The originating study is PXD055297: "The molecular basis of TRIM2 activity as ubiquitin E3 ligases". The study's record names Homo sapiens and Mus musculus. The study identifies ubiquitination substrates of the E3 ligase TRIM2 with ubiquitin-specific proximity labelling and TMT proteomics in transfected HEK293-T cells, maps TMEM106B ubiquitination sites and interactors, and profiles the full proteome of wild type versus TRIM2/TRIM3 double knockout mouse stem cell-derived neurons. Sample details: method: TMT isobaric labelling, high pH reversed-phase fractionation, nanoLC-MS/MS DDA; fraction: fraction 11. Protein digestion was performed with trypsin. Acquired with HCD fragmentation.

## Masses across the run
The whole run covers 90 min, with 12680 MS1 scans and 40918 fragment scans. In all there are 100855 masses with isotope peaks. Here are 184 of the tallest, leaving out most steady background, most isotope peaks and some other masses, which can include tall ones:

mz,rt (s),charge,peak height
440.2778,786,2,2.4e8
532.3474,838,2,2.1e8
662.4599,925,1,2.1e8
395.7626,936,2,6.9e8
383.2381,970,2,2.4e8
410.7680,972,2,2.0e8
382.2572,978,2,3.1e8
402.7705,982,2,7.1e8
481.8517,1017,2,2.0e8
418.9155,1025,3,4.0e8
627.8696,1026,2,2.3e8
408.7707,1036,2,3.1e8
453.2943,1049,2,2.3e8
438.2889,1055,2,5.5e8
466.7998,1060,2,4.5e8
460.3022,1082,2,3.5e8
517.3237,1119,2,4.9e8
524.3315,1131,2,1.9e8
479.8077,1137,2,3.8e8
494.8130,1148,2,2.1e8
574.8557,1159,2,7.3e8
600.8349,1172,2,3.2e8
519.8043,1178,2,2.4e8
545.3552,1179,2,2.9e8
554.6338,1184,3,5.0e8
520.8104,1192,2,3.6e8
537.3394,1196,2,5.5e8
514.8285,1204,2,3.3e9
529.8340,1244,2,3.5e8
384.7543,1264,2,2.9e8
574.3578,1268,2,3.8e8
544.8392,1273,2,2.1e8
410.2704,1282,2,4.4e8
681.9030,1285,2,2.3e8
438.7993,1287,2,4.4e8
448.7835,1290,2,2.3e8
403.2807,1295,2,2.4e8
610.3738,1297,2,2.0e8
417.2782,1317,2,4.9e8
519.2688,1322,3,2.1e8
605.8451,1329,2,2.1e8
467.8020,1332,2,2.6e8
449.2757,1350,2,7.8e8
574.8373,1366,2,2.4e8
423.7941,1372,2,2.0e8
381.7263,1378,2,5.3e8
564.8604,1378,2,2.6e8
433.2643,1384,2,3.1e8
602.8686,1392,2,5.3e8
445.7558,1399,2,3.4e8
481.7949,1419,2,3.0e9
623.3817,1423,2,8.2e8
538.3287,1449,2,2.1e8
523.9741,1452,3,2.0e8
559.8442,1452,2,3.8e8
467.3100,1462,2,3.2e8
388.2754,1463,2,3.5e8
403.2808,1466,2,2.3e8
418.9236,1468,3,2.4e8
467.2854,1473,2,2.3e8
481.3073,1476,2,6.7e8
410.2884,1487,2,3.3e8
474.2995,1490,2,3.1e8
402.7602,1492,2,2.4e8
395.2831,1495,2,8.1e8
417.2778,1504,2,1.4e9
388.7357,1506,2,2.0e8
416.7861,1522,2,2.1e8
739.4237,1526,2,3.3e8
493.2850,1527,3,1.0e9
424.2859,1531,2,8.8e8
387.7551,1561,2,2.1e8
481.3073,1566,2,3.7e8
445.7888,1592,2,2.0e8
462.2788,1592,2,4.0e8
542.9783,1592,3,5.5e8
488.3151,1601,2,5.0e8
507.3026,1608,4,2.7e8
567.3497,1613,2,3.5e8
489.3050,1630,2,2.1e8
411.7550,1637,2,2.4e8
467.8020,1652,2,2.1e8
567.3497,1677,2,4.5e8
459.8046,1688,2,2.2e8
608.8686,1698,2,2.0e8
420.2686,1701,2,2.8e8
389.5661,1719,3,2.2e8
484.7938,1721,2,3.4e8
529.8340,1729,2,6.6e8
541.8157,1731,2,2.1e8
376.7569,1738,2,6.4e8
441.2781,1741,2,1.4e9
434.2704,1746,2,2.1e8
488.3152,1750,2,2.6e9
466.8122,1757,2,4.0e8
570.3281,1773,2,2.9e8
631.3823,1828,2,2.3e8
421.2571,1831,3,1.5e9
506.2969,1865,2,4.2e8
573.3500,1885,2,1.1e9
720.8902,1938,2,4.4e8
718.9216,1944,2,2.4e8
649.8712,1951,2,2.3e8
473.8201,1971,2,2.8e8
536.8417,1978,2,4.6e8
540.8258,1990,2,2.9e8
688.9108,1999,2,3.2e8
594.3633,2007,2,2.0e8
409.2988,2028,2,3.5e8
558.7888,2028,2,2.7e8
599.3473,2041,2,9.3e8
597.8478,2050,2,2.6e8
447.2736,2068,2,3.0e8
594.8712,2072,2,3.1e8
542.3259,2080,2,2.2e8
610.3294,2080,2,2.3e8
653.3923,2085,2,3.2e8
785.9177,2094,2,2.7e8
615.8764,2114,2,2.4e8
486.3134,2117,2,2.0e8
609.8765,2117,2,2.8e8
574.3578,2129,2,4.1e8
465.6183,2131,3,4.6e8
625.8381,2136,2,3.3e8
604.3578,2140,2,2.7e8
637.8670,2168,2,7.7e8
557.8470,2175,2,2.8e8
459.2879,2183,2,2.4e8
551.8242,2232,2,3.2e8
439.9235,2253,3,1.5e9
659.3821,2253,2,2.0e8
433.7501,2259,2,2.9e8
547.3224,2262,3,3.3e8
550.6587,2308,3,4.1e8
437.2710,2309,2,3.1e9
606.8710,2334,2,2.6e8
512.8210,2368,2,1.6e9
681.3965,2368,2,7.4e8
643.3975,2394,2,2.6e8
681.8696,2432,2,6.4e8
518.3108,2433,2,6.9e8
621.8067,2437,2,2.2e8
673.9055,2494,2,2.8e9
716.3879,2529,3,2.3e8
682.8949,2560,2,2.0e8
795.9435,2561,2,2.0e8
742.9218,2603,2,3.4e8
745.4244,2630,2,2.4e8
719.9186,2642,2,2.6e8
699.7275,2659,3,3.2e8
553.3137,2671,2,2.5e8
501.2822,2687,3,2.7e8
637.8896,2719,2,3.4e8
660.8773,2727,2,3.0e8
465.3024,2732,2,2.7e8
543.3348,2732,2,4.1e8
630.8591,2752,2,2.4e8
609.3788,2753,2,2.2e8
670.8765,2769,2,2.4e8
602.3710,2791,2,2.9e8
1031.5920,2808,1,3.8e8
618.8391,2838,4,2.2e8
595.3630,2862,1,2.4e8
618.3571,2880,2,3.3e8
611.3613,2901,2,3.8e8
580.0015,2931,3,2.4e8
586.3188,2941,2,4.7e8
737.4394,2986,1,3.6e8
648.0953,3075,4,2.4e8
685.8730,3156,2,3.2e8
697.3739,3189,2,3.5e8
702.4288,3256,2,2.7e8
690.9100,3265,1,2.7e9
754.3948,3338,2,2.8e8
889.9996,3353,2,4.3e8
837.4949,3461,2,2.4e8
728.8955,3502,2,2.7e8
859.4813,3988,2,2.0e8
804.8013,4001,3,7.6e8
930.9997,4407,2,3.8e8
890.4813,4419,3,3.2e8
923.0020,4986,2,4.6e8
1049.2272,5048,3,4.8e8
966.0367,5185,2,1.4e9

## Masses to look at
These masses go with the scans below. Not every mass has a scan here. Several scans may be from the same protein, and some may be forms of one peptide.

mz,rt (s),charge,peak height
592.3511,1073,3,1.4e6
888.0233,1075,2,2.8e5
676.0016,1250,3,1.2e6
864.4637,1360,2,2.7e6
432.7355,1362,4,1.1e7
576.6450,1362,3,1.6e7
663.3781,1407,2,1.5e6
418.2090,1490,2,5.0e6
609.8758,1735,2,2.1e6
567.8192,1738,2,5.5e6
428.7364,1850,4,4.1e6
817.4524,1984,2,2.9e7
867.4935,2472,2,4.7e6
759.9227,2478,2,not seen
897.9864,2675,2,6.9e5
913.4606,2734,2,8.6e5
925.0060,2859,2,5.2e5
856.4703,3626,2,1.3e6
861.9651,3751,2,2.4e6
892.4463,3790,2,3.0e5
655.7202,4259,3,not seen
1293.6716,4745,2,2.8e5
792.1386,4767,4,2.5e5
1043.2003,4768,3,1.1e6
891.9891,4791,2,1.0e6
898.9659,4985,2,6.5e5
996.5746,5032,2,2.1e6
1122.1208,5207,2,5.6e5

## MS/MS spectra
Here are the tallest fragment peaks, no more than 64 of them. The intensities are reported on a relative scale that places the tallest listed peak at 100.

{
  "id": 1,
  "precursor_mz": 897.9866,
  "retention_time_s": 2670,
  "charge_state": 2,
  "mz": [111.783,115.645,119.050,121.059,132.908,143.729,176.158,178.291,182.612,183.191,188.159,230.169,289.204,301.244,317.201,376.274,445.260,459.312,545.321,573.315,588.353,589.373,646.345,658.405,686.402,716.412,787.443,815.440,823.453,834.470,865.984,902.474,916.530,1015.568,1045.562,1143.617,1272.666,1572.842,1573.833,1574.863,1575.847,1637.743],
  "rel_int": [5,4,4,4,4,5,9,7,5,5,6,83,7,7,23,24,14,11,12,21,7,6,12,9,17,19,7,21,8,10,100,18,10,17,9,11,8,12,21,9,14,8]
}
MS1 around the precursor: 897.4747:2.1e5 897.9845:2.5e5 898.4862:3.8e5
Putative IDs:
  (tmt)-SQQLESLQEM(ox)K(tmt) (99%)
Fragment annotation: 865.984 prec-CH4SO++, 230.169 tag ion, 376.274 y1, 317.201 b1, 573.315 b3, 815.440 b5, 716.412 y4-CH4SO, 902.474 b6, 686.402 b4, 1015.568 b7, 445.260 b2, 545.321 a3, 1143.617 b8, 459.312 y2-CH4SO, 916.530 y6-CH4SO, 658.405 a4, 1272.666 b9, 289.204 a1, 588.353 y3-CH4SO

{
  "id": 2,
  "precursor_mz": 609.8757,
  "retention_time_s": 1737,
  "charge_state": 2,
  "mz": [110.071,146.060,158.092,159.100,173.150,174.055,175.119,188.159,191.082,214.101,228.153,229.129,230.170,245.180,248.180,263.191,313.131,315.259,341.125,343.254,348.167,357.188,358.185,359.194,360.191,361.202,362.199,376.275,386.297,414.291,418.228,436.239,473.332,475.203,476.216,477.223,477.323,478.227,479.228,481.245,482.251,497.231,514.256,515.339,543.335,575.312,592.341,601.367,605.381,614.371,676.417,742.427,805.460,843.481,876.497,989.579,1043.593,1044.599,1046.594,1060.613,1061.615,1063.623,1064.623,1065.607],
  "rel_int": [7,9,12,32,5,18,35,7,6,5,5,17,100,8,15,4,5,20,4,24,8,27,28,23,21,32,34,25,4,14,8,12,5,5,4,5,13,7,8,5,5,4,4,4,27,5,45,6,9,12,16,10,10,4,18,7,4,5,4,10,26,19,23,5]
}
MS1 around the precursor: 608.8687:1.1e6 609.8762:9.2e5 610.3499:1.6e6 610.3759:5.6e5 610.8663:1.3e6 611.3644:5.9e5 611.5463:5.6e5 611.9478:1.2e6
Putative IDs:
  (tmt)-LAEAQTK(tmt) (99%)
Fragment annotation: 230.170 tag ion, 543.335 b3, 376.275 y1, 343.254 b1, 315.259 a1, 876.497 y6, 676.417 y4, 414.291 b2, 477.323 y2, 614.371 b4, 742.427 b5, 805.460 y5, 605.381 y3, 601.367 prec-NH3++, 515.339 a3, 386.297 a2, 843.481 b6

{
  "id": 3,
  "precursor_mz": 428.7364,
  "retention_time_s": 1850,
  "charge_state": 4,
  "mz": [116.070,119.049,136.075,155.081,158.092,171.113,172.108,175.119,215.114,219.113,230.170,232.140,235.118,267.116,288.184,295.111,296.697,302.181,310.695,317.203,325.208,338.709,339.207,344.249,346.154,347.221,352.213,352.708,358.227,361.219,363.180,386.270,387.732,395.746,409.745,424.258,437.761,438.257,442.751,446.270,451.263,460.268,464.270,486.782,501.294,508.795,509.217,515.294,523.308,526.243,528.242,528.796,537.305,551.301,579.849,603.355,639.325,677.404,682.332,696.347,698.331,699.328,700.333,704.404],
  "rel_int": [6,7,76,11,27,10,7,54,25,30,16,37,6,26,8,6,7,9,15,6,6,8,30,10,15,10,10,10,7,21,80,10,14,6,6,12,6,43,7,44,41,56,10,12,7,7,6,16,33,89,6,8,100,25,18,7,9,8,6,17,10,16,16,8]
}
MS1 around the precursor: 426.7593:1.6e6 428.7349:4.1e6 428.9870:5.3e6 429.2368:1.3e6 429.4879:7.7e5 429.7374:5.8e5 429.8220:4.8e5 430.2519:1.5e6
Putative IDs:
  (tmt)-RPHTPTPGIYMGR (99%)
Fragment annotation: 537.305 b8++, 526.243 y4, 363.180 y3, 136.075 immonium Y, 460.268 b6++, 175.119 y1, 451.263 b6-H2O++, 232.140 y2, 158.092 y1-NH3, 267.116 internal YM-CO, 215.114 y2-NH3, 361.219 b4++, 696.347 y6, 230.170 tag ion, 346.154 y3-NH3, 310.695 b3++, 155.081 internal PG, 171.113 internal GI, 386.270 b1, 352.708 b4-NH3++, 352.213 b4-H2O++, 302.181 b3-NH3++, 639.325 y5, 528.796 b8-NH3++, 704.404 b4-NH3, 508.795 b7++, 603.355 b3-NH3, 509.217 y4-NH3, 409.745 b5++, 235.118 internal PH, 295.111 internal YM

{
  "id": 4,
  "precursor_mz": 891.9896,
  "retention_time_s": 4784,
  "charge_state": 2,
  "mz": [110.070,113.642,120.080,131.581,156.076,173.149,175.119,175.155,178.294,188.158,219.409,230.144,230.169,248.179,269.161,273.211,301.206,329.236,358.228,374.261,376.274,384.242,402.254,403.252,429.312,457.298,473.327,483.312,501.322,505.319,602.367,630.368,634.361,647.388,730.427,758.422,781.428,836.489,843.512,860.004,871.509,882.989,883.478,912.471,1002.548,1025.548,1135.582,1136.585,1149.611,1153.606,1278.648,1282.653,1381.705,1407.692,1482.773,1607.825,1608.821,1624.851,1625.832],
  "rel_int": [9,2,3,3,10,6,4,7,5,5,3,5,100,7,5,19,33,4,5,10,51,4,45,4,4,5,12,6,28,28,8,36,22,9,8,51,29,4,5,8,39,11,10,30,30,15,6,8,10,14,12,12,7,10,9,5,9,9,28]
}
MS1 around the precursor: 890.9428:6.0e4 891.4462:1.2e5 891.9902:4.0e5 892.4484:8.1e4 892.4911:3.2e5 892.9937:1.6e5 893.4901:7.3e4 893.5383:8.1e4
Putative IDs:
  (tmt)-ATVEQLMFEEK(tmt) (99%)
Fragment annotation: 230.169 tag ion, 758.422 b5, 376.274 y1, 402.254 b2, 871.509 b6, 630.368 b4, 301.206 b1, 912.471 y5, 1002.548 b7, 781.428 y4, 501.322 b3, 505.319 y2, 634.361 y3, 273.211 a1, 1025.548 y6, 1153.606 y7, 1282.653 y8, 473.327 a3, 1278.648 b9, 882.989 prec-H2O++, 1149.611 b8, 883.478 prec-NH3++, 374.261 a2, 1407.692 b10, 1482.773 y10, 602.367 a4, 1136.585 y7-NH3, 730.427 a5, 1381.705 y9, 1135.582 y7-H2O, 483.312 b3-H2O, 843.512 a6, 384.242 b2-H2O, 120.080 immonium F

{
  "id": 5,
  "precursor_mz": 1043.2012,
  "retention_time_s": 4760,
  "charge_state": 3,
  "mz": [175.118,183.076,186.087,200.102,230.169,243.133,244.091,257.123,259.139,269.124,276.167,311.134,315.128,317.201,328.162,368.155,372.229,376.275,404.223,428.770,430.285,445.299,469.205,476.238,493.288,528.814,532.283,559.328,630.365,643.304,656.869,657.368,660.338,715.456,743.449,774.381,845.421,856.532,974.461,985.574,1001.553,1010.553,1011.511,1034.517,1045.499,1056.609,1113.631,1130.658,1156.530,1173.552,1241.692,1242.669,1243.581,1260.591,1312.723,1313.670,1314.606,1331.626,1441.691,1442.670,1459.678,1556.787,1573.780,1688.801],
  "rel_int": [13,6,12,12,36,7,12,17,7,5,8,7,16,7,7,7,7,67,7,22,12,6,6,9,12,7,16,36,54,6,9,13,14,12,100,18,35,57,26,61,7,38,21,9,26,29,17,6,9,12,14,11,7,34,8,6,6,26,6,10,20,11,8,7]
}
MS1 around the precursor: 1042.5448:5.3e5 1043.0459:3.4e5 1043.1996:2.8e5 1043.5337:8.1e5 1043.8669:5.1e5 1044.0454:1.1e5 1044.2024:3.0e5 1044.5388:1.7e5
Putative IDs:
  (tmt)-SIEALLEAGQAQDIQASQAEANQQQTR (99%)
Fragment annotation: 743.449 b5, 985.574 b7, 856.532 b6, 630.365 b4, 559.328 b3, 230.169 tag ion, 845.421 y7, 1260.591 y11, 1056.609 b8, 1331.626 y12, 1045.499 y9, 974.461 y8, 1459.678 y13, 774.381 y6, 1113.631 b9, 257.123 internal QQ, 532.283 y4, 315.128 internal AQD, 1241.692 b10, 660.338 y5, 175.118 y1, 430.285 b2, 715.456 a5, 186.087 internal GQ, 1173.552 y10, 200.102 internal QA, 244.091 internal QD, 1442.670 y13-NH3, 1156.530 y10-NH3, 1312.723 b11, 276.167 y2, 328.162 internal QAQ, 259.139 y2-NH3, 317.201 b1, 404.223 y3, 243.133 internal IE, 1314.606 y12-NH3

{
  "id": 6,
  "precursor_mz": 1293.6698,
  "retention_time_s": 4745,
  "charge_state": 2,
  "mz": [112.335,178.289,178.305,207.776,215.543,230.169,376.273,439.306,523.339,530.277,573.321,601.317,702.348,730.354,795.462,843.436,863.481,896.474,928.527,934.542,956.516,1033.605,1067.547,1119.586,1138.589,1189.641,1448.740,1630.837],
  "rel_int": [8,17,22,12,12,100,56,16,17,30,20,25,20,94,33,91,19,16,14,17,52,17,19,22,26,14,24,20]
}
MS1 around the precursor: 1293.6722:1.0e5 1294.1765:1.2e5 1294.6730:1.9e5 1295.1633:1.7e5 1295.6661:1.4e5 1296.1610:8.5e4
Putative IDs:
  (tmt)-GENAELIYSIEAGNTGNTFK(tmt) (90%)
Fragment annotation: 230.169 tag ion, 730.354 b5, 843.436 b6, 376.273 y1, 956.516 b7, 795.462 y5, 530.277 b3, 1138.589 y9, 601.317 b4, 1448.740 b11, 1119.586 b8, 573.321 a4, 1630.837 y13, 1067.547 y8, 523.339 y2, 928.527 a7

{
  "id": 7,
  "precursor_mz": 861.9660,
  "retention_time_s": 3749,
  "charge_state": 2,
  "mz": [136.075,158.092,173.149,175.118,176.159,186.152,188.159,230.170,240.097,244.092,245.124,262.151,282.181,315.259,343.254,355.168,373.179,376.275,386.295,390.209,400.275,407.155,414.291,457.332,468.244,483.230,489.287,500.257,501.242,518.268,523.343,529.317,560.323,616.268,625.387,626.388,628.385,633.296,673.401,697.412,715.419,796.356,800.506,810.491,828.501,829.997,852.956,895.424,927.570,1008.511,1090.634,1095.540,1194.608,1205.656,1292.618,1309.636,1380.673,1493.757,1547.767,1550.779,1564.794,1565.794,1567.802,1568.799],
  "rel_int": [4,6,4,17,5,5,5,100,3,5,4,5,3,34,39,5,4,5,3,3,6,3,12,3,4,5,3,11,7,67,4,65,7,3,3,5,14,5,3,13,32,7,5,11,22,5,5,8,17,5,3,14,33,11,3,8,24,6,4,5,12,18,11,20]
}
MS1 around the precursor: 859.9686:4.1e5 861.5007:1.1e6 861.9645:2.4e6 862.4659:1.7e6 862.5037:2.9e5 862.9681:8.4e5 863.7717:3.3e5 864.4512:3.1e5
Putative IDs:
  (tmt)-IADVSIVYDQQSR (99%)
Fragment annotation: 230.170 tag ion, 518.268 y4, 529.317 b3, 343.254 b1, 315.259 a1, 1194.608 y10, 715.419 b5, 1380.673 y12, 828.501 b6, 927.570 b7, 175.118 y1, 628.385 b4, 1095.540 y9, 697.412 b5-H2O, 414.291 b2, 810.491 b6-H2O, 1205.656 b9, 500.257 y4-H2O, 1309.636 y11, 895.424 y7, 501.242 y4-NH3, 796.356 y6, 158.092 y1-NH3, 800.506 a6, 1008.511 y8, 262.151 y2, 633.296 y5, 852.956 prec-H2O++, 244.092 internal DQ, 245.124 y2-NH3, 373.179 y3-NH3, 136.075 immonium Y, 390.209 y3, 1090.634 b8, 407.155 internal YDQ, 386.295 a2, 616.268 y5-NH3, 1292.618 y11-NH3

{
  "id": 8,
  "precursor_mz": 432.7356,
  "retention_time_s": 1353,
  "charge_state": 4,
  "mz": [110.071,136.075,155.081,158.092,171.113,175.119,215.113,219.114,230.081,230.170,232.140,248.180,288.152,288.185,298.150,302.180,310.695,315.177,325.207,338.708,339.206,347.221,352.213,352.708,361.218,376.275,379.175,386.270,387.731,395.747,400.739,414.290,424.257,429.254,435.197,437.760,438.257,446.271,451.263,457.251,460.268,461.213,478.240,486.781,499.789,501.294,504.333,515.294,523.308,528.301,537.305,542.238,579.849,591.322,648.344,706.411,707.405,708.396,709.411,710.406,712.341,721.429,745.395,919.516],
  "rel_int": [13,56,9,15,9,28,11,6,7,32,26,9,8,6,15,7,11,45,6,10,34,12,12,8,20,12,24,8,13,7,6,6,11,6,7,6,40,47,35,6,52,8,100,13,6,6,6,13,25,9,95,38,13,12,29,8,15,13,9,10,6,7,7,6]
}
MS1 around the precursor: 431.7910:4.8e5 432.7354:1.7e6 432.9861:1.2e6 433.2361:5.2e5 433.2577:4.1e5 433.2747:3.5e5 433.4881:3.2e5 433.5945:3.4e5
Against scan 3, the neutral mass is about 16.00 Da heavier. Recurring here: scan 3's b1, b3++, b4++, b6++, b8++, y1 and y2. Moved by the same mass: that scan's y3 to 379.175, y4 to 542.238, y6 to 712.341.
Putative IDs:
  (tmt)-RPHTPTPGIYM(ox)GR (99%)
Fragment annotation: 478.240 y4-CH4SO, 537.305 b8++, 136.075 immonium Y, 460.268 b6++, 315.177 y3-CH4SO, 542.238 y4, 451.263 b6-H2O++, 230.170 tag ion, 648.344 y6-CH4SO, 175.119 y1, 232.140 y2, 379.175 y3, 361.218 b4++, 158.092 y1-NH3, 110.071 immonium H, 352.213 b4-H2O++, 591.322 y5-CH4SO, 310.695 b3++, 215.113 y2-NH3, 155.081 internal PG, 528.301 b8-H2O++, 171.113 internal GI, 352.708 b4-NH3++, 386.270 b1, 302.180 b3-NH3++, 745.395 y7-CH4SO, 721.429 b4, 712.341 y6, 499.789 b7-H2O++, 400.739 b5-H2O++

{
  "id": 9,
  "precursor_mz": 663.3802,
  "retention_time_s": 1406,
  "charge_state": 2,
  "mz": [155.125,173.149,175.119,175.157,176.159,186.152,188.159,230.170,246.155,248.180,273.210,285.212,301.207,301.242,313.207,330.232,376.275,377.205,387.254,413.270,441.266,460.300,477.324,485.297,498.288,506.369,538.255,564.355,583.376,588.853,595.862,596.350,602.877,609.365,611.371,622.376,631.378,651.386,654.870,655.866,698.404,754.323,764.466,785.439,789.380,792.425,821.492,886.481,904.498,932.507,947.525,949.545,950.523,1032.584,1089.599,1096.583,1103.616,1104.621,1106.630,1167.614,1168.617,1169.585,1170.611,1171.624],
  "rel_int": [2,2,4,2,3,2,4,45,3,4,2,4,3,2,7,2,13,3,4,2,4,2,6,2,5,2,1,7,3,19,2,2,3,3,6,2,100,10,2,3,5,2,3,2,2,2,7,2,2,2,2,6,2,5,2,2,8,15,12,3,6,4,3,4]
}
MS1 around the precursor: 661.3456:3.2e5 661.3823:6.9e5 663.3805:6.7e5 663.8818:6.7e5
Putative IDs:
  (tmt)-M(ox)QGLSSTK(tmt) (99%)
Fragment annotation: 631.378 prec-CH4SO++, 230.170 tag ion, 376.275 y1, 651.386 y4, 564.355 y3, 821.492 y6, 611.371 b4-CH4SO, 949.545 y7, 477.324 y2, 498.288 b3-CH4SO, 698.404 b5-CH4SO, 441.266 b2-CH4SO, 377.205 b1, 764.466 y5, 654.870 prec-NH3++, 886.481 b7-CH4SO, 460.300 y2-NH3, 785.439 b6-CH4SO

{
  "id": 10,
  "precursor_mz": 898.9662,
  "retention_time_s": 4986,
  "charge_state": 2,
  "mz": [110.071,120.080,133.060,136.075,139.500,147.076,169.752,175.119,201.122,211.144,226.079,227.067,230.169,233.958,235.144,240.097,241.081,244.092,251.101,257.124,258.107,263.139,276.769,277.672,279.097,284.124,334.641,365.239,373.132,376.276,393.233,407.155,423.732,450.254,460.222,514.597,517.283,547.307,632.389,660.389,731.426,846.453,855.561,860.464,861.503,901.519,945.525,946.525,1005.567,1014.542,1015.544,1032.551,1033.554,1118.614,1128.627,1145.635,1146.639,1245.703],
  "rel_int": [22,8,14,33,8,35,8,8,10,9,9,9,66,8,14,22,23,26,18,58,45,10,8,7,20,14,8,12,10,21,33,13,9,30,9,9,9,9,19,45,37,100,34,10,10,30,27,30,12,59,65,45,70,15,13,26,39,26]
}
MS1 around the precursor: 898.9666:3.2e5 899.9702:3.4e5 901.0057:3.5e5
Putative IDs:
  (tmt)-YGPIADVSIVYDQQ (99%)
Fragment annotation: 846.453 b6, 230.169 tag ion, 1015.544 b8-H2O iso1, 1014.542 b8-H2O, 257.124 y2-H2O, 660.389 b4, 1032.551 b8, 258.107 y2-NH3, 731.426 b5, 147.076 y1, 393.233 b1, 136.075 immonium Y, 450.254 b2, 946.525 b7 iso1, 945.525 b7, 1145.635 b9, 407.155 internal YDQ, 365.239 a1, 373.132 y3-NH3, 547.307 b3

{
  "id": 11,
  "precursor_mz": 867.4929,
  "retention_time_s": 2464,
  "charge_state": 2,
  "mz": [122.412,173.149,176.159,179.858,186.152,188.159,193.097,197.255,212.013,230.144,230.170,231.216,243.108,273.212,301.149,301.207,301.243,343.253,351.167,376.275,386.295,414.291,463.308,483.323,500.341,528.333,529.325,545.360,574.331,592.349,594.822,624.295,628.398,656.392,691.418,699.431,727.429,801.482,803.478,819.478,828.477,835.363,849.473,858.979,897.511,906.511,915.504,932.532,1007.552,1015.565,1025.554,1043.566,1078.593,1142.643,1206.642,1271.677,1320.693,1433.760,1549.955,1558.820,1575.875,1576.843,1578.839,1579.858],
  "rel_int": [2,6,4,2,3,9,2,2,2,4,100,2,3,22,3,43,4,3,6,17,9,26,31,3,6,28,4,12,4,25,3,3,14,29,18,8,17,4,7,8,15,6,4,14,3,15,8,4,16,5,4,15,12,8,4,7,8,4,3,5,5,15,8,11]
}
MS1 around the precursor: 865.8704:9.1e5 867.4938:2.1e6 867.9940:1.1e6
Putative IDs:
  (tmt)-ALNQATSQVESK(tmt) (99%)
Fragment annotation: 230.170 tag ion, 301.207 b1, 463.308 y2, 656.392 b4, 528.333 b3, 414.291 b2, 592.349 y3, 273.212 a1, 691.418 y4, 727.429 b5, 376.275 y1, 1007.552 y7, 906.511 y6, 1043.566 b8, 828.477 b6, 628.398 a4, 858.979 prec-NH3++, 1078.593 y8, 386.295 a2, 1320.693 y10, 819.478 y5, 699.431 a5, 1142.643 b9, 915.504 b7, 1271.677 b10, 500.341 a3, 1015.565 a8, 1206.642 y9, 1025.554 b8-H2O, 243.108 internal NQ, 301.149 internal QAT, 594.822 y9-H2O++

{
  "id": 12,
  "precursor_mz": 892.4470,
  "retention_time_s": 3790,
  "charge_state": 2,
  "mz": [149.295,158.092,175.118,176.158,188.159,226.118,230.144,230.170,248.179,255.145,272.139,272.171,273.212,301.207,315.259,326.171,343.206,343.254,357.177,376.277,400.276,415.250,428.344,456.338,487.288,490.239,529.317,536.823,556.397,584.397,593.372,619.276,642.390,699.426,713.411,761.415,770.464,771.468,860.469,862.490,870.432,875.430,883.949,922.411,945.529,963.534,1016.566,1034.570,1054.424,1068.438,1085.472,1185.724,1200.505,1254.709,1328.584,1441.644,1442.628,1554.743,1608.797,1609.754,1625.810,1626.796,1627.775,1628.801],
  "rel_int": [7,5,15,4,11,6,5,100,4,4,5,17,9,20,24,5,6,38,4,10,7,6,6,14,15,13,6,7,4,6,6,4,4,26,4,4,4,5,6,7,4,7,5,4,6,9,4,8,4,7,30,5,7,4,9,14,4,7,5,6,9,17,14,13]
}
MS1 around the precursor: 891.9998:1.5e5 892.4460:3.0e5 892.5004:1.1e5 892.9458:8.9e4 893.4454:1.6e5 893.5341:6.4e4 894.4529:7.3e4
Putative IDs:
  (tmt)-LLQDYTAMENSNR (99%)
Fragment annotation: 230.170 tag ion, 343.254 b1, 1085.472 y9, 699.426 b4, 315.259 a1, 175.118 y1, 1441.644 y12, 456.338 b2, 490.239 y4, 963.534 b6, 1034.570 b7, 862.490 b5, 1200.505 y10, 1068.438 y9-NH3, 428.344 a2, 1609.754 b12, 945.529 b6-H2O, 584.397 b3, 883.949 prec-NH3++, 158.092 y1-NH3, 272.139 y2-NH3, 922.411 y8, 1016.566 b7-H2O, 556.397 a3, 619.276 y5, 357.177 internal LQD

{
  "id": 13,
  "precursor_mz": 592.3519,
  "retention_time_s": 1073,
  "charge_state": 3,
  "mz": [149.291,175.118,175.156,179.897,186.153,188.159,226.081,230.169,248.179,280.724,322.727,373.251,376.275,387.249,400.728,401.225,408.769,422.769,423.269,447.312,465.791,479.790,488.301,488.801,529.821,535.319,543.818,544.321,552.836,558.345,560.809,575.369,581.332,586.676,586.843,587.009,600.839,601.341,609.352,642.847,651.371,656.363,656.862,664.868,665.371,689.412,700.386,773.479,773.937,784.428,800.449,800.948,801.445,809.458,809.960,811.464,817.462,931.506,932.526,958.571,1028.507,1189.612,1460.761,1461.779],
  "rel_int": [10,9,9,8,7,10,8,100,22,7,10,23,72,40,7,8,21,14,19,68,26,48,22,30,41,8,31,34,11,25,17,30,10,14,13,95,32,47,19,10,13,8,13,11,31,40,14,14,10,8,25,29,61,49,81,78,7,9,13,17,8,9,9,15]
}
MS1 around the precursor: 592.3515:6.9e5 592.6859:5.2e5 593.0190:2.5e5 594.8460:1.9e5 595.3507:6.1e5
Putative IDs:
  (tmt)-K(tmt)GEANQNQAK(tmt) (99%)
Fragment annotation: 230.169 tag ion, 376.275 y1, 447.312 y2, 479.790 b5++, 387.249 b3++, 689.412 y4, 544.321 b6++ iso1, 600.839 b7++, 543.818 b6++, 575.369 y3, 558.345 y3-NH3, 800.449 y5-NH3, 958.571 b5, 586.676 prec-NH3+++, 422.769 b4++, 700.386 b9++, 664.868 b8++, 322.727 b2++, 931.506 y6, 656.363 b8-NH3++, 400.728 y5-NH3++, 817.462 y5

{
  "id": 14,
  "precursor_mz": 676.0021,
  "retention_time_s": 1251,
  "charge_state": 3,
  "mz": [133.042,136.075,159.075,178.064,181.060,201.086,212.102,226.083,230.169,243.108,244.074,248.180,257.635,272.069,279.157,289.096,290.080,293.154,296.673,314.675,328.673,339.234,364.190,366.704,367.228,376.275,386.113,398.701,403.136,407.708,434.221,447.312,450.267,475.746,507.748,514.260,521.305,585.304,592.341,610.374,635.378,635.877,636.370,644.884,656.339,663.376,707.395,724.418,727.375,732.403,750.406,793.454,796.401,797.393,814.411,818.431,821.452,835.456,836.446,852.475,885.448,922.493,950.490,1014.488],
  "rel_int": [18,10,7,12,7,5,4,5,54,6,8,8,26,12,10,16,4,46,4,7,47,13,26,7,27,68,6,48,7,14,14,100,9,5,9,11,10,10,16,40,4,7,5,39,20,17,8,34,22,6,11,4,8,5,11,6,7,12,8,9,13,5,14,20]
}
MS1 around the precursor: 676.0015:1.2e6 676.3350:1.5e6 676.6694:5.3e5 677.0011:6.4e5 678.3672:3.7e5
Putative IDs:
  (tmt)-HM(ox)AAASAEC(cam)QNYAK(tmt) (99%)
Fragment annotation: 447.312 y2, 376.275 y1, 230.169 tag ion, 398.701 b6-H2O++, 328.673 b4++, 293.154 b3++, 610.374 y3, 724.418 y4, 367.228 b1, 364.190 b5++, 257.635 b2++, 727.375 b5, 656.339 b4, 1014.488 b8, 133.042 immonium C(cam), 663.376 b5-CH4SO, 289.096 internal C(cam)Q, 592.341 b4-CH4SO, 434.221 b7-H2O++, 950.490 b8-CH4SO, 407.708 b6++, 339.234 a1, 885.448 b7, 272.069 internal EC(cam)-H2O, 835.456 y5-NH3, 514.260 b2, 750.406 b6-CH4SO, 814.411 b6, 521.305 b3-CH4SO, 585.304 b3, 136.075 immonium Y, 450.267 b2-CH4SO, 507.748 b8++, 852.475 y5, 707.395 y4-NH3, 796.401 b6-H2O, 403.136 internal C(cam)QN, 159.075 internal AS, 243.108 internal QN, 201.086 internal AE, 290.080 internal EC(cam)

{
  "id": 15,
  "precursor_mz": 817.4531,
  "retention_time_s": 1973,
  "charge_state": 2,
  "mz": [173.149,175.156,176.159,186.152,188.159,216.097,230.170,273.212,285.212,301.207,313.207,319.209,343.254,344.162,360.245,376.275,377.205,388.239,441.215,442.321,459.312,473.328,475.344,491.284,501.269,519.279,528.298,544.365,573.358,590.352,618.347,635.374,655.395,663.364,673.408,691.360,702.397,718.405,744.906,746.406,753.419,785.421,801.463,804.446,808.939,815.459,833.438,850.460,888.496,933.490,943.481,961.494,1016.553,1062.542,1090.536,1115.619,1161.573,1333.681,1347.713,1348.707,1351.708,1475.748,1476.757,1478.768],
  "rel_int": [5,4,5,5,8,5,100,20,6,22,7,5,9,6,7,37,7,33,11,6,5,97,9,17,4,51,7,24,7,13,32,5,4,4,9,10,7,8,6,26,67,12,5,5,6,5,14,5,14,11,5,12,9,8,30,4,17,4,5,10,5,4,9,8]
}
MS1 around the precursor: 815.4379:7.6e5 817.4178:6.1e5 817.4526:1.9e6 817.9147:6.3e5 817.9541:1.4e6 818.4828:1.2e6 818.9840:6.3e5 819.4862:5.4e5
Putative IDs:
  (tmt)-ASMVQSQEAPK(tmt) (99%)
Fragment annotation: 230.170 tag ion, 473.328 y2, 519.279 b3, 376.275 y1, 388.239 b2, 618.347 b4, 1090.536 b8, 746.406 b5, 544.365 y3, 301.207 b1, 273.212 a1, 491.284 a3, 1161.573 b9, 888.496 y6, 833.438 b6, 590.352 a4, 961.494 b7, 673.408 y4, 1016.553 y7, 1062.542 a8, 360.245 a2, 808.939 prec-NH3++, 943.481 b7-H2O, 216.097 internal QS, 801.463 y5, 501.269 b3-H2O, 1115.619 y8, 655.395 y4-H2O

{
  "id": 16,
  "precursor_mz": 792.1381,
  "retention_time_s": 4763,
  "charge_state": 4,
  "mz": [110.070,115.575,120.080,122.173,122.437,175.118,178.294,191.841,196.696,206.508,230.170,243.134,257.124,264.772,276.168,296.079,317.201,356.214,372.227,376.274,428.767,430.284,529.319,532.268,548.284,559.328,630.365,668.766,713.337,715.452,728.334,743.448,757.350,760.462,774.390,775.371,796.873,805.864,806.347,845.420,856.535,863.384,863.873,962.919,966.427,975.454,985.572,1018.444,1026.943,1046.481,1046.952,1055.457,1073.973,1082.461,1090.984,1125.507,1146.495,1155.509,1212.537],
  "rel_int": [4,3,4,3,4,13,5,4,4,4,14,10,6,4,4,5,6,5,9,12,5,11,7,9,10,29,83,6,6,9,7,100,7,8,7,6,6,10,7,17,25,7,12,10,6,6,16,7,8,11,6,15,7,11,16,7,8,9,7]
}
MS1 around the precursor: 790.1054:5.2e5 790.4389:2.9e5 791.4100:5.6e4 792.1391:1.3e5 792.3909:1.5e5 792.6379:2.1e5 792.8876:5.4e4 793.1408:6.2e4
Relative to scan 5, the neutral mass is about 37.94 Da heavier. Shared peaks include that scan's b4, b5, b6, b7, y1, y2, y6 and y7.
Putative IDs:
  (tmt)-SIEALLEAGQAQDIQASQAEANQQQTR + a calcium ion in place of two protons (+37.947 Da) (site open) (90%)
Fragment annotation: 743.448 b5, 630.365 b4, 559.328 b3, 856.535 b6, 845.420 y7, 985.572 b7, 1090.984 y20++, 1055.457 y19++, 230.170 tag ion, 175.118 y1, 430.284 b2, 1082.461 y20-NH3++, 962.919 y17++, 805.864 y14++, 243.134 internal IE, 1155.509 y21++, 715.452 a5, 1146.495 y21-H2O++, 1026.943 y18++, 1018.444 y18-NH3++, 774.390 y6, 863.384 y15++, 757.350 y6-NH3, 1046.952 y19-NH3++, 317.201 b1, 257.124 internal QQ, 276.168 y2

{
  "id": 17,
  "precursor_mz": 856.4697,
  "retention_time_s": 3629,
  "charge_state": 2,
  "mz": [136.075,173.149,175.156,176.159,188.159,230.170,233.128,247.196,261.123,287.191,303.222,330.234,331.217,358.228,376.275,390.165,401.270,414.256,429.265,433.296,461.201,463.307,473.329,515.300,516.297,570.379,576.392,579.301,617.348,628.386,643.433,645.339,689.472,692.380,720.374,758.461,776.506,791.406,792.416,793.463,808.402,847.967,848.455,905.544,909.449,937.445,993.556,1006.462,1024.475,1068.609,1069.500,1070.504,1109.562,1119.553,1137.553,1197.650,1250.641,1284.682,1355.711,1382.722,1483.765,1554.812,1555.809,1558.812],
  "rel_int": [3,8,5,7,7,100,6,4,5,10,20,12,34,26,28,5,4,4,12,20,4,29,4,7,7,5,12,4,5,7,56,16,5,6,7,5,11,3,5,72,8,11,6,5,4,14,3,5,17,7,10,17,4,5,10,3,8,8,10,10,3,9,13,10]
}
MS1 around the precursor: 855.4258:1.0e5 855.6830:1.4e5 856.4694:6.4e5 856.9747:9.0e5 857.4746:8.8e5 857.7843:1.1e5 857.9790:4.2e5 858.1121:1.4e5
Putative IDs:
  (tmt)-TPYEAYDPIGK(tmt) (99%)
Fragment annotation: 230.170 tag ion, 643.433 y4, 331.217 b1, 376.275 y1, 433.296 y2, 303.222 a1, 1069.500 b7, 720.374 b4, 692.380 a4, 390.165 internal PYE, 758.461 y5, 461.201 internal PYEA, 791.406 b5, 136.075 immonium Y
Likely co-fragmented peptide: (tmt)-QASEYESLISK(tmt) (2+, m/z 856.98): 429.265 b2, 463.307 y2, 516.297 b3, 576.392 y3, 645.339 b4, 689.472 y4, 776.506 y5, 808.402 b5, 905.544 y6, 937.445 b6, 1024.475 b7, 1068.609 y7, 1137.553 b8, 1197.650 y8, 1250.641 b9, 1284.682 y9

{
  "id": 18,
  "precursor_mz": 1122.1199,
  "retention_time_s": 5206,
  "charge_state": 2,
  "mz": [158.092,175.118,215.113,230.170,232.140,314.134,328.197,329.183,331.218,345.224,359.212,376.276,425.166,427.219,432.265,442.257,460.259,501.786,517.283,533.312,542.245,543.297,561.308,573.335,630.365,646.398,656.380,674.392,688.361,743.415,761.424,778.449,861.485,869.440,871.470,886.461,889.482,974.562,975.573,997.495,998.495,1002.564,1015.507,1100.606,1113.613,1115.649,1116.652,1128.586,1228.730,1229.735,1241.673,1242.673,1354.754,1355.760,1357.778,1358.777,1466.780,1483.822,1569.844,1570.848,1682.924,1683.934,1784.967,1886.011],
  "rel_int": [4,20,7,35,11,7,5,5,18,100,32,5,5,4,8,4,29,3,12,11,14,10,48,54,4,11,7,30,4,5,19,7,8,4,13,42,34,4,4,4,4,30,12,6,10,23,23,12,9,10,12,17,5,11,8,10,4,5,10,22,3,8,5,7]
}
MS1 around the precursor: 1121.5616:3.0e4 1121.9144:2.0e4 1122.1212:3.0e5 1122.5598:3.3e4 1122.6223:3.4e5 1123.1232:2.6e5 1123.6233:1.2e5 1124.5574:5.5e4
Putative IDs:
  (tmt)-ETTISQLLIEPTDLDIGR (99%)
Fragment annotation: 345.224 y3, 573.335 y5, 561.308 b3, 886.461 y8, 230.170 tag ion, 889.482 b6, 359.212 b1, 1002.564 b7, 674.392 b4, 460.259 b2, 1116.652 b8 iso1, 1115.649 b8, 175.118 y1, 761.424 b5, 331.218 a1, 1242.673 y11 iso1, 542.245 internal PTDLD, 871.470 b6-H2O, 1128.586 y10, 1241.673 y11, 1015.507 y9, 646.398 a4, 232.140 y2, 533.312 a3, 1569.844 y14, 1229.735 b9 iso1, 1358.777 b10 iso1, 543.297 b3-H2O, 1113.613 prec-NH3++, 1228.730 b9, 1357.778 b10, 861.485 a6, 432.265 a2, 314.134 internal PTD, 215.113 y2-NH3, 656.380 b4-H2O, 743.415 b5-H2O, 1354.754 y12, 328.197 y3-NH3, 329.183 internal ISQ, 869.440 y8-NH3, 158.092 y1-NH3, 688.361 y6, 998.495 y9-H2O iso1, 997.495 y9-H2O, 427.219 internal PTDL, 1682.924 y15

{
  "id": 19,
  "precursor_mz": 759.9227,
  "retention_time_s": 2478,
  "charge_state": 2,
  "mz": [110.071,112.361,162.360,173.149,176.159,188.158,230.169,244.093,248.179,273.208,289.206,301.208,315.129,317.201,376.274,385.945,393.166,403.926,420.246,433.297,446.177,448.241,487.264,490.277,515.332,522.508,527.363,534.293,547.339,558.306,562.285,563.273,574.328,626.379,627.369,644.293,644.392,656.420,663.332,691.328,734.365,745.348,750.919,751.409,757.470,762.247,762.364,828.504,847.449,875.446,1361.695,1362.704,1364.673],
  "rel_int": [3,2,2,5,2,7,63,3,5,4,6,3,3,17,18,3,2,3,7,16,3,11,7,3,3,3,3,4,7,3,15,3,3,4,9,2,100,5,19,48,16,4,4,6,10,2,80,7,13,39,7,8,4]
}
Putative IDs:
  (tmt)-SMNEAIPNGK(tmt) (99%)
Fragment annotation: 644.392 y4, 762.364 b5, 230.169 tag ion, 691.328 b4, 875.446 b6, 663.332 a4, 376.274 y1, 317.201 b1, 734.365 a5, 433.297 y2, 562.285 b3, 847.449 a6, 448.241 b2, 757.470 y5, 627.369 y4-NH3, 828.504 y6, 420.246 a2, 547.339 y3, 751.409 prec-NH3++, 289.206 a1, 626.379 y4-H2O, 750.919 prec-H2O++, 534.293 a3, 315.129 internal NEA, 244.093 internal NE

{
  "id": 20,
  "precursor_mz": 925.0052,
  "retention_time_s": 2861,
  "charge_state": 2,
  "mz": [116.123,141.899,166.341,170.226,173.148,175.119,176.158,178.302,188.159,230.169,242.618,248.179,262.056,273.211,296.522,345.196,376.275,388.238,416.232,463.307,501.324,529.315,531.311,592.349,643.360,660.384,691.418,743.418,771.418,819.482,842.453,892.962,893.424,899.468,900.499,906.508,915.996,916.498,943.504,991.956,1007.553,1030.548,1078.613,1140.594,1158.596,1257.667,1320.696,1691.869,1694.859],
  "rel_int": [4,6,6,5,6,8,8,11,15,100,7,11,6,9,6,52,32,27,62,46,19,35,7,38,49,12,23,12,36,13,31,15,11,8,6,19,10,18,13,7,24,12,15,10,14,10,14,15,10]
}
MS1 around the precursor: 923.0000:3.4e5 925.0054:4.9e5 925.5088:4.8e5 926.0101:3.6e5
Against scan 11, this peptide measures about 115.02 Da heavier. The peaks in common include scan 11's y1, y2, y3, y4, y5, y6, y7 and y10. Shifted by that mass: that scan's b1 to 416.232 (b2 here), b2 to 529.315 (b3 here), b3 to 643.360 (b4 here), b4 to 771.418 (b5 here), b5 to 842.453 (b6 here).
Putative IDs:
  (tmt)-DALNQATSQVESK(tmt) (99%)
Fragment annotation: 230.169 tag ion, 416.232 b2, 345.196 b1, 643.360 b4, 463.307 y2, 592.349 y3, 771.418 b5, 529.315 b3, 376.275 y1, 842.453 b6, 388.238 a2, 1007.553 y7, 691.418 y4, 906.508 y6, 501.324 a3, 916.498 prec-NH3++, 1158.596 b9, 1320.696 y10, 943.504 b7, 819.482 y5, 1030.548 b8, 1140.594 b9-H2O, 915.996 prec-H2O++, 1257.667 b10

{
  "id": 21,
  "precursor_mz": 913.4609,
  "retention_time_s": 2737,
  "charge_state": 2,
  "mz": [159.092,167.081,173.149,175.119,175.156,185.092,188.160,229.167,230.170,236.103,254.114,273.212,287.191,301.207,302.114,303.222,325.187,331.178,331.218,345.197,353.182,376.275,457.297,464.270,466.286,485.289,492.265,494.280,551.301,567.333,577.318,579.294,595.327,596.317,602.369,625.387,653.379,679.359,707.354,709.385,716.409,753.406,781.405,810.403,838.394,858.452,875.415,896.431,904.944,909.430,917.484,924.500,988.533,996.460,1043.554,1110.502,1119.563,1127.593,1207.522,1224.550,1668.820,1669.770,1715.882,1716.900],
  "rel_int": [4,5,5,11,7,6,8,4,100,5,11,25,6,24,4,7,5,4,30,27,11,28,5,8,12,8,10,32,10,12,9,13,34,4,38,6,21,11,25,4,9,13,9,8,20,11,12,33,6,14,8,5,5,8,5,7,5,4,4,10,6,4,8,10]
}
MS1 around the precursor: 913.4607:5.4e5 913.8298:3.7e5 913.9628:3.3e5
Putative IDs:
  (tmt)-DFSQMASNNPEK(tmt) (99%)
Fragment annotation: 230.170 tag ion, 602.369 y3, 376.275 y1, 345.197 b1, 707.354 b4, 838.394 b5, 909.430 b6, 579.294 b3, 679.359 a4, 1224.550 b9, 551.301 a3, 492.265 b2, 716.409 y4, 917.484 y6, 464.270 a2, 996.460 b7, 810.403 a5, 1110.502 b8, 904.944 prec-NH3++, 1119.563 y8, 988.533 y7, 1207.522 b9-NH3

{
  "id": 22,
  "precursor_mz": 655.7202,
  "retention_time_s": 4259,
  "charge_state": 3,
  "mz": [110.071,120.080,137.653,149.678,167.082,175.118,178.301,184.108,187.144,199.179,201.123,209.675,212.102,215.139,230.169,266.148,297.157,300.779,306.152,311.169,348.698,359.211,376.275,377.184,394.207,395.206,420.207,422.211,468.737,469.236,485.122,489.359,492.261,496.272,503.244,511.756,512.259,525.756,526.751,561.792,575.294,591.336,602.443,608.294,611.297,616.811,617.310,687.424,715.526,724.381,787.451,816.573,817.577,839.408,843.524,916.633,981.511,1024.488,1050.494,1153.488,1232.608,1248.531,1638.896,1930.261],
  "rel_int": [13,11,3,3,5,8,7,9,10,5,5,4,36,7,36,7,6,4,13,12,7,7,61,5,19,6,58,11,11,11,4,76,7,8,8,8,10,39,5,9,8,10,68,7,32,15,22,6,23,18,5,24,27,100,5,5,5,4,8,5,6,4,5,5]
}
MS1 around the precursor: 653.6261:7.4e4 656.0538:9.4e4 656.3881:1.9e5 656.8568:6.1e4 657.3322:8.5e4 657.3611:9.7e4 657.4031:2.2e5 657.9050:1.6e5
Putative IDs:
  (tmt)-EHDLDPNVTIILK(tmt) (99%)
Fragment annotation: 839.408 b5, 489.359 y2, 602.443 y3, 376.275 y1, 420.207 b5++, 525.756 b7++, 212.102 internal PN, 230.169 tag ion, 611.297 b3, 816.573 y5, 715.526 y4, 617.310 b9-H2O++ iso1, 724.381 b4, 616.811 b9-H2O++, 306.152 b3++, 110.071 immonium H, 311.169 internal PNV, 469.236 b6++ iso1, 468.737 b6++, 187.144 internal TI-CO, 184.108 internal PN-CO, 575.294 b8++, 496.272 b2, 1050.494 b7, 359.211 b1, 215.139 internal TI, 1232.608 b9-H2O, 201.123 internal VT

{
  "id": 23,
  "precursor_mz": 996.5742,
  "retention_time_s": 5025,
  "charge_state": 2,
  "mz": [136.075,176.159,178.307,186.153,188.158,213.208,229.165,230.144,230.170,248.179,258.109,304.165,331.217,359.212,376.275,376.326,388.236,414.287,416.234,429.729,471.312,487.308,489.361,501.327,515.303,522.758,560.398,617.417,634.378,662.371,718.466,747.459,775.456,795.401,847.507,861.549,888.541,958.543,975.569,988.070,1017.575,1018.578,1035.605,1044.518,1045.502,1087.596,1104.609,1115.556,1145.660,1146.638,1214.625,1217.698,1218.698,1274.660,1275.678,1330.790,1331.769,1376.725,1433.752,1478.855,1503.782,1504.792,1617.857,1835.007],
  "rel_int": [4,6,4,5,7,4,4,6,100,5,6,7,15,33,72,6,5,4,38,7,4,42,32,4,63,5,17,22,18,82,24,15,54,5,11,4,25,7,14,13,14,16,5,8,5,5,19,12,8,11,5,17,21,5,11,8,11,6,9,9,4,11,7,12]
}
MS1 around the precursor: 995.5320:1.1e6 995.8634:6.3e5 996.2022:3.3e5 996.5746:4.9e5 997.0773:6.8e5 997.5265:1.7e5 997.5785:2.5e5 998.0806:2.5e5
Putative IDs:
  (tmt)-EGVFIIEQETGAIK(tmt) (99%)
Fragment annotation: 230.170 tag ion, 662.371 b4, 376.275 y1, 515.303 b3, 775.456 b5, 487.308 a3, 416.234 b2, 359.212 b1, 489.361 y2, 888.541 b6, 718.466 y5, 617.417 y4, 1218.698 y9 iso1, 1104.609 y8, 634.378 a4, 560.398 y3, 1217.698 y9, 1018.578 b7 iso1, 747.459 a5, 331.217 a1, 975.569 y7, 1017.575 b7, 988.070 prec-NH3++, 847.507 y6, 1330.790 y10, 958.543 y7-NH3, 304.165 internal GVF, 258.109 internal EQ, 388.236 a2, 1503.782 b12

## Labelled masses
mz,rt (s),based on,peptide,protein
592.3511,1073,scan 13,(tmt)-K(tmt)GEANQNQAK(tmt),Rrbp1
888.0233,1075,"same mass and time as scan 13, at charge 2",(tmt)-K(tmt)GEANQNQAK(tmt),Rrbp1
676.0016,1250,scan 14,(tmt)-HM(ox)AAASAEC(cam)QNYAK(tmt),Rrbp1
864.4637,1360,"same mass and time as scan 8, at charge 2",(tmt)-RPHTPTPGIYM(ox)GR,Tra2b
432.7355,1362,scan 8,(tmt)-RPHTPTPGIYM(ox)GR,Tra2b
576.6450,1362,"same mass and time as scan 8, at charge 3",(tmt)-RPHTPTPGIYM(ox)GR,Tra2b
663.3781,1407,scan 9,(tmt)-M(ox)QGLSSTK(tmt),Foxred2
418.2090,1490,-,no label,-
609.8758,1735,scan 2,(tmt)-LAEAQTK(tmt),Rrbp1 (or a close relative)
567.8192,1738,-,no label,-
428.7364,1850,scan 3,(tmt)-RPHTPTPGIYMGR,Tra2b
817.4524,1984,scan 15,(tmt)-ASMVQSQEAPK(tmt),Rrbp1
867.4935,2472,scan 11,(tmt)-ALNQATSQVESK(tmt),Rrbp1
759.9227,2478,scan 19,(tmt)-SMNEAIPNGK(tmt),Kirrel1
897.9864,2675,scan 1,(tmt)-SQQLESLQEM(ox)K(tmt),Rabep1
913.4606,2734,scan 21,(tmt)-DFSQMASNNPEK(tmt),Acap2
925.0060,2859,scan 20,(tmt)-DALNQATSQVESK(tmt),Rrbp1
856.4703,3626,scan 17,(tmt)-TPYEAYDPIGK(tmt),Kirrel1
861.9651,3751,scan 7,(tmt)-IADVSIVYDQQSR,Tra2b
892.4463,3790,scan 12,(tmt)-LLQDYTAMENSNR,Foxred2
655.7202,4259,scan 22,(tmt)-EHDLDPNVTIILK(tmt),Rrbp1
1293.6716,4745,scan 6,(tmt)-GENAELIYSIEAGNTGNTFK(tmt),Fat3
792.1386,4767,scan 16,"(tmt)-SIEALLEAGQAQDIQASQAEANQQQTR, carrying a calcium ion in place of two protons (+37.947 Da) at an undetermined site",a variant or close relative of Rrbp1
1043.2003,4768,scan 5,(tmt)-SIEALLEAGQAQDIQASQAEANQQQTR,a variant or close relative of Rrbp1
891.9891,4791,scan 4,(tmt)-ATVEQLMFEEK(tmt),Rabep1
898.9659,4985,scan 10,(tmt)-YGPIADVSIVYDQQ,Tra2b
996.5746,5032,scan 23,(tmt)-EGVFIIEQETGAIK(tmt),Fat3
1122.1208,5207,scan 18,(tmt)-ETTISQLLIEPTDLDIGR,Kirrel1

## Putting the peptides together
- Scans 1 and 4: 2 peptides of Rab GTPase-binding effector protein 1 (Rabep1, O35551). These scans cover residues 766-776 and 791-801 of its 862 residues.
- Scans 2, 5, 11, 13, 14, 15, 16, 20 and 22: 8 peptides of Ribosome-binding protein 1 (Rrbp1, Q99PL5) or of its close relatives.
- Scans 3, 7, 8 and 10: 3 peptides of Transformer-2 protein homolog beta (Tra2b, P62996). These scans cover residues 141-156 and 198-210 of its 288 residues.
- Scans 6 and 23: 2 peptides of Protocadherin Fat 3 (Fat3, Q8BNA6). These scans cover residues 1595-1614 and 2752-2765 of its 4555 residues.
- Scans 9 and 12: 2 peptides of FAD-dependent oxidoreductase domain-containing protein 2 (Foxred2, Q3USW5). These scans cover residues 612-619 and 630-642 of its 665 residues.
- Scans 17, 18 and 19: 3 peptides of Kin of IRRE-like protein 1 (Kirrel1, Q80W68). These scans cover residues 211-228, 234-243 and 751-761 of its 789 residues.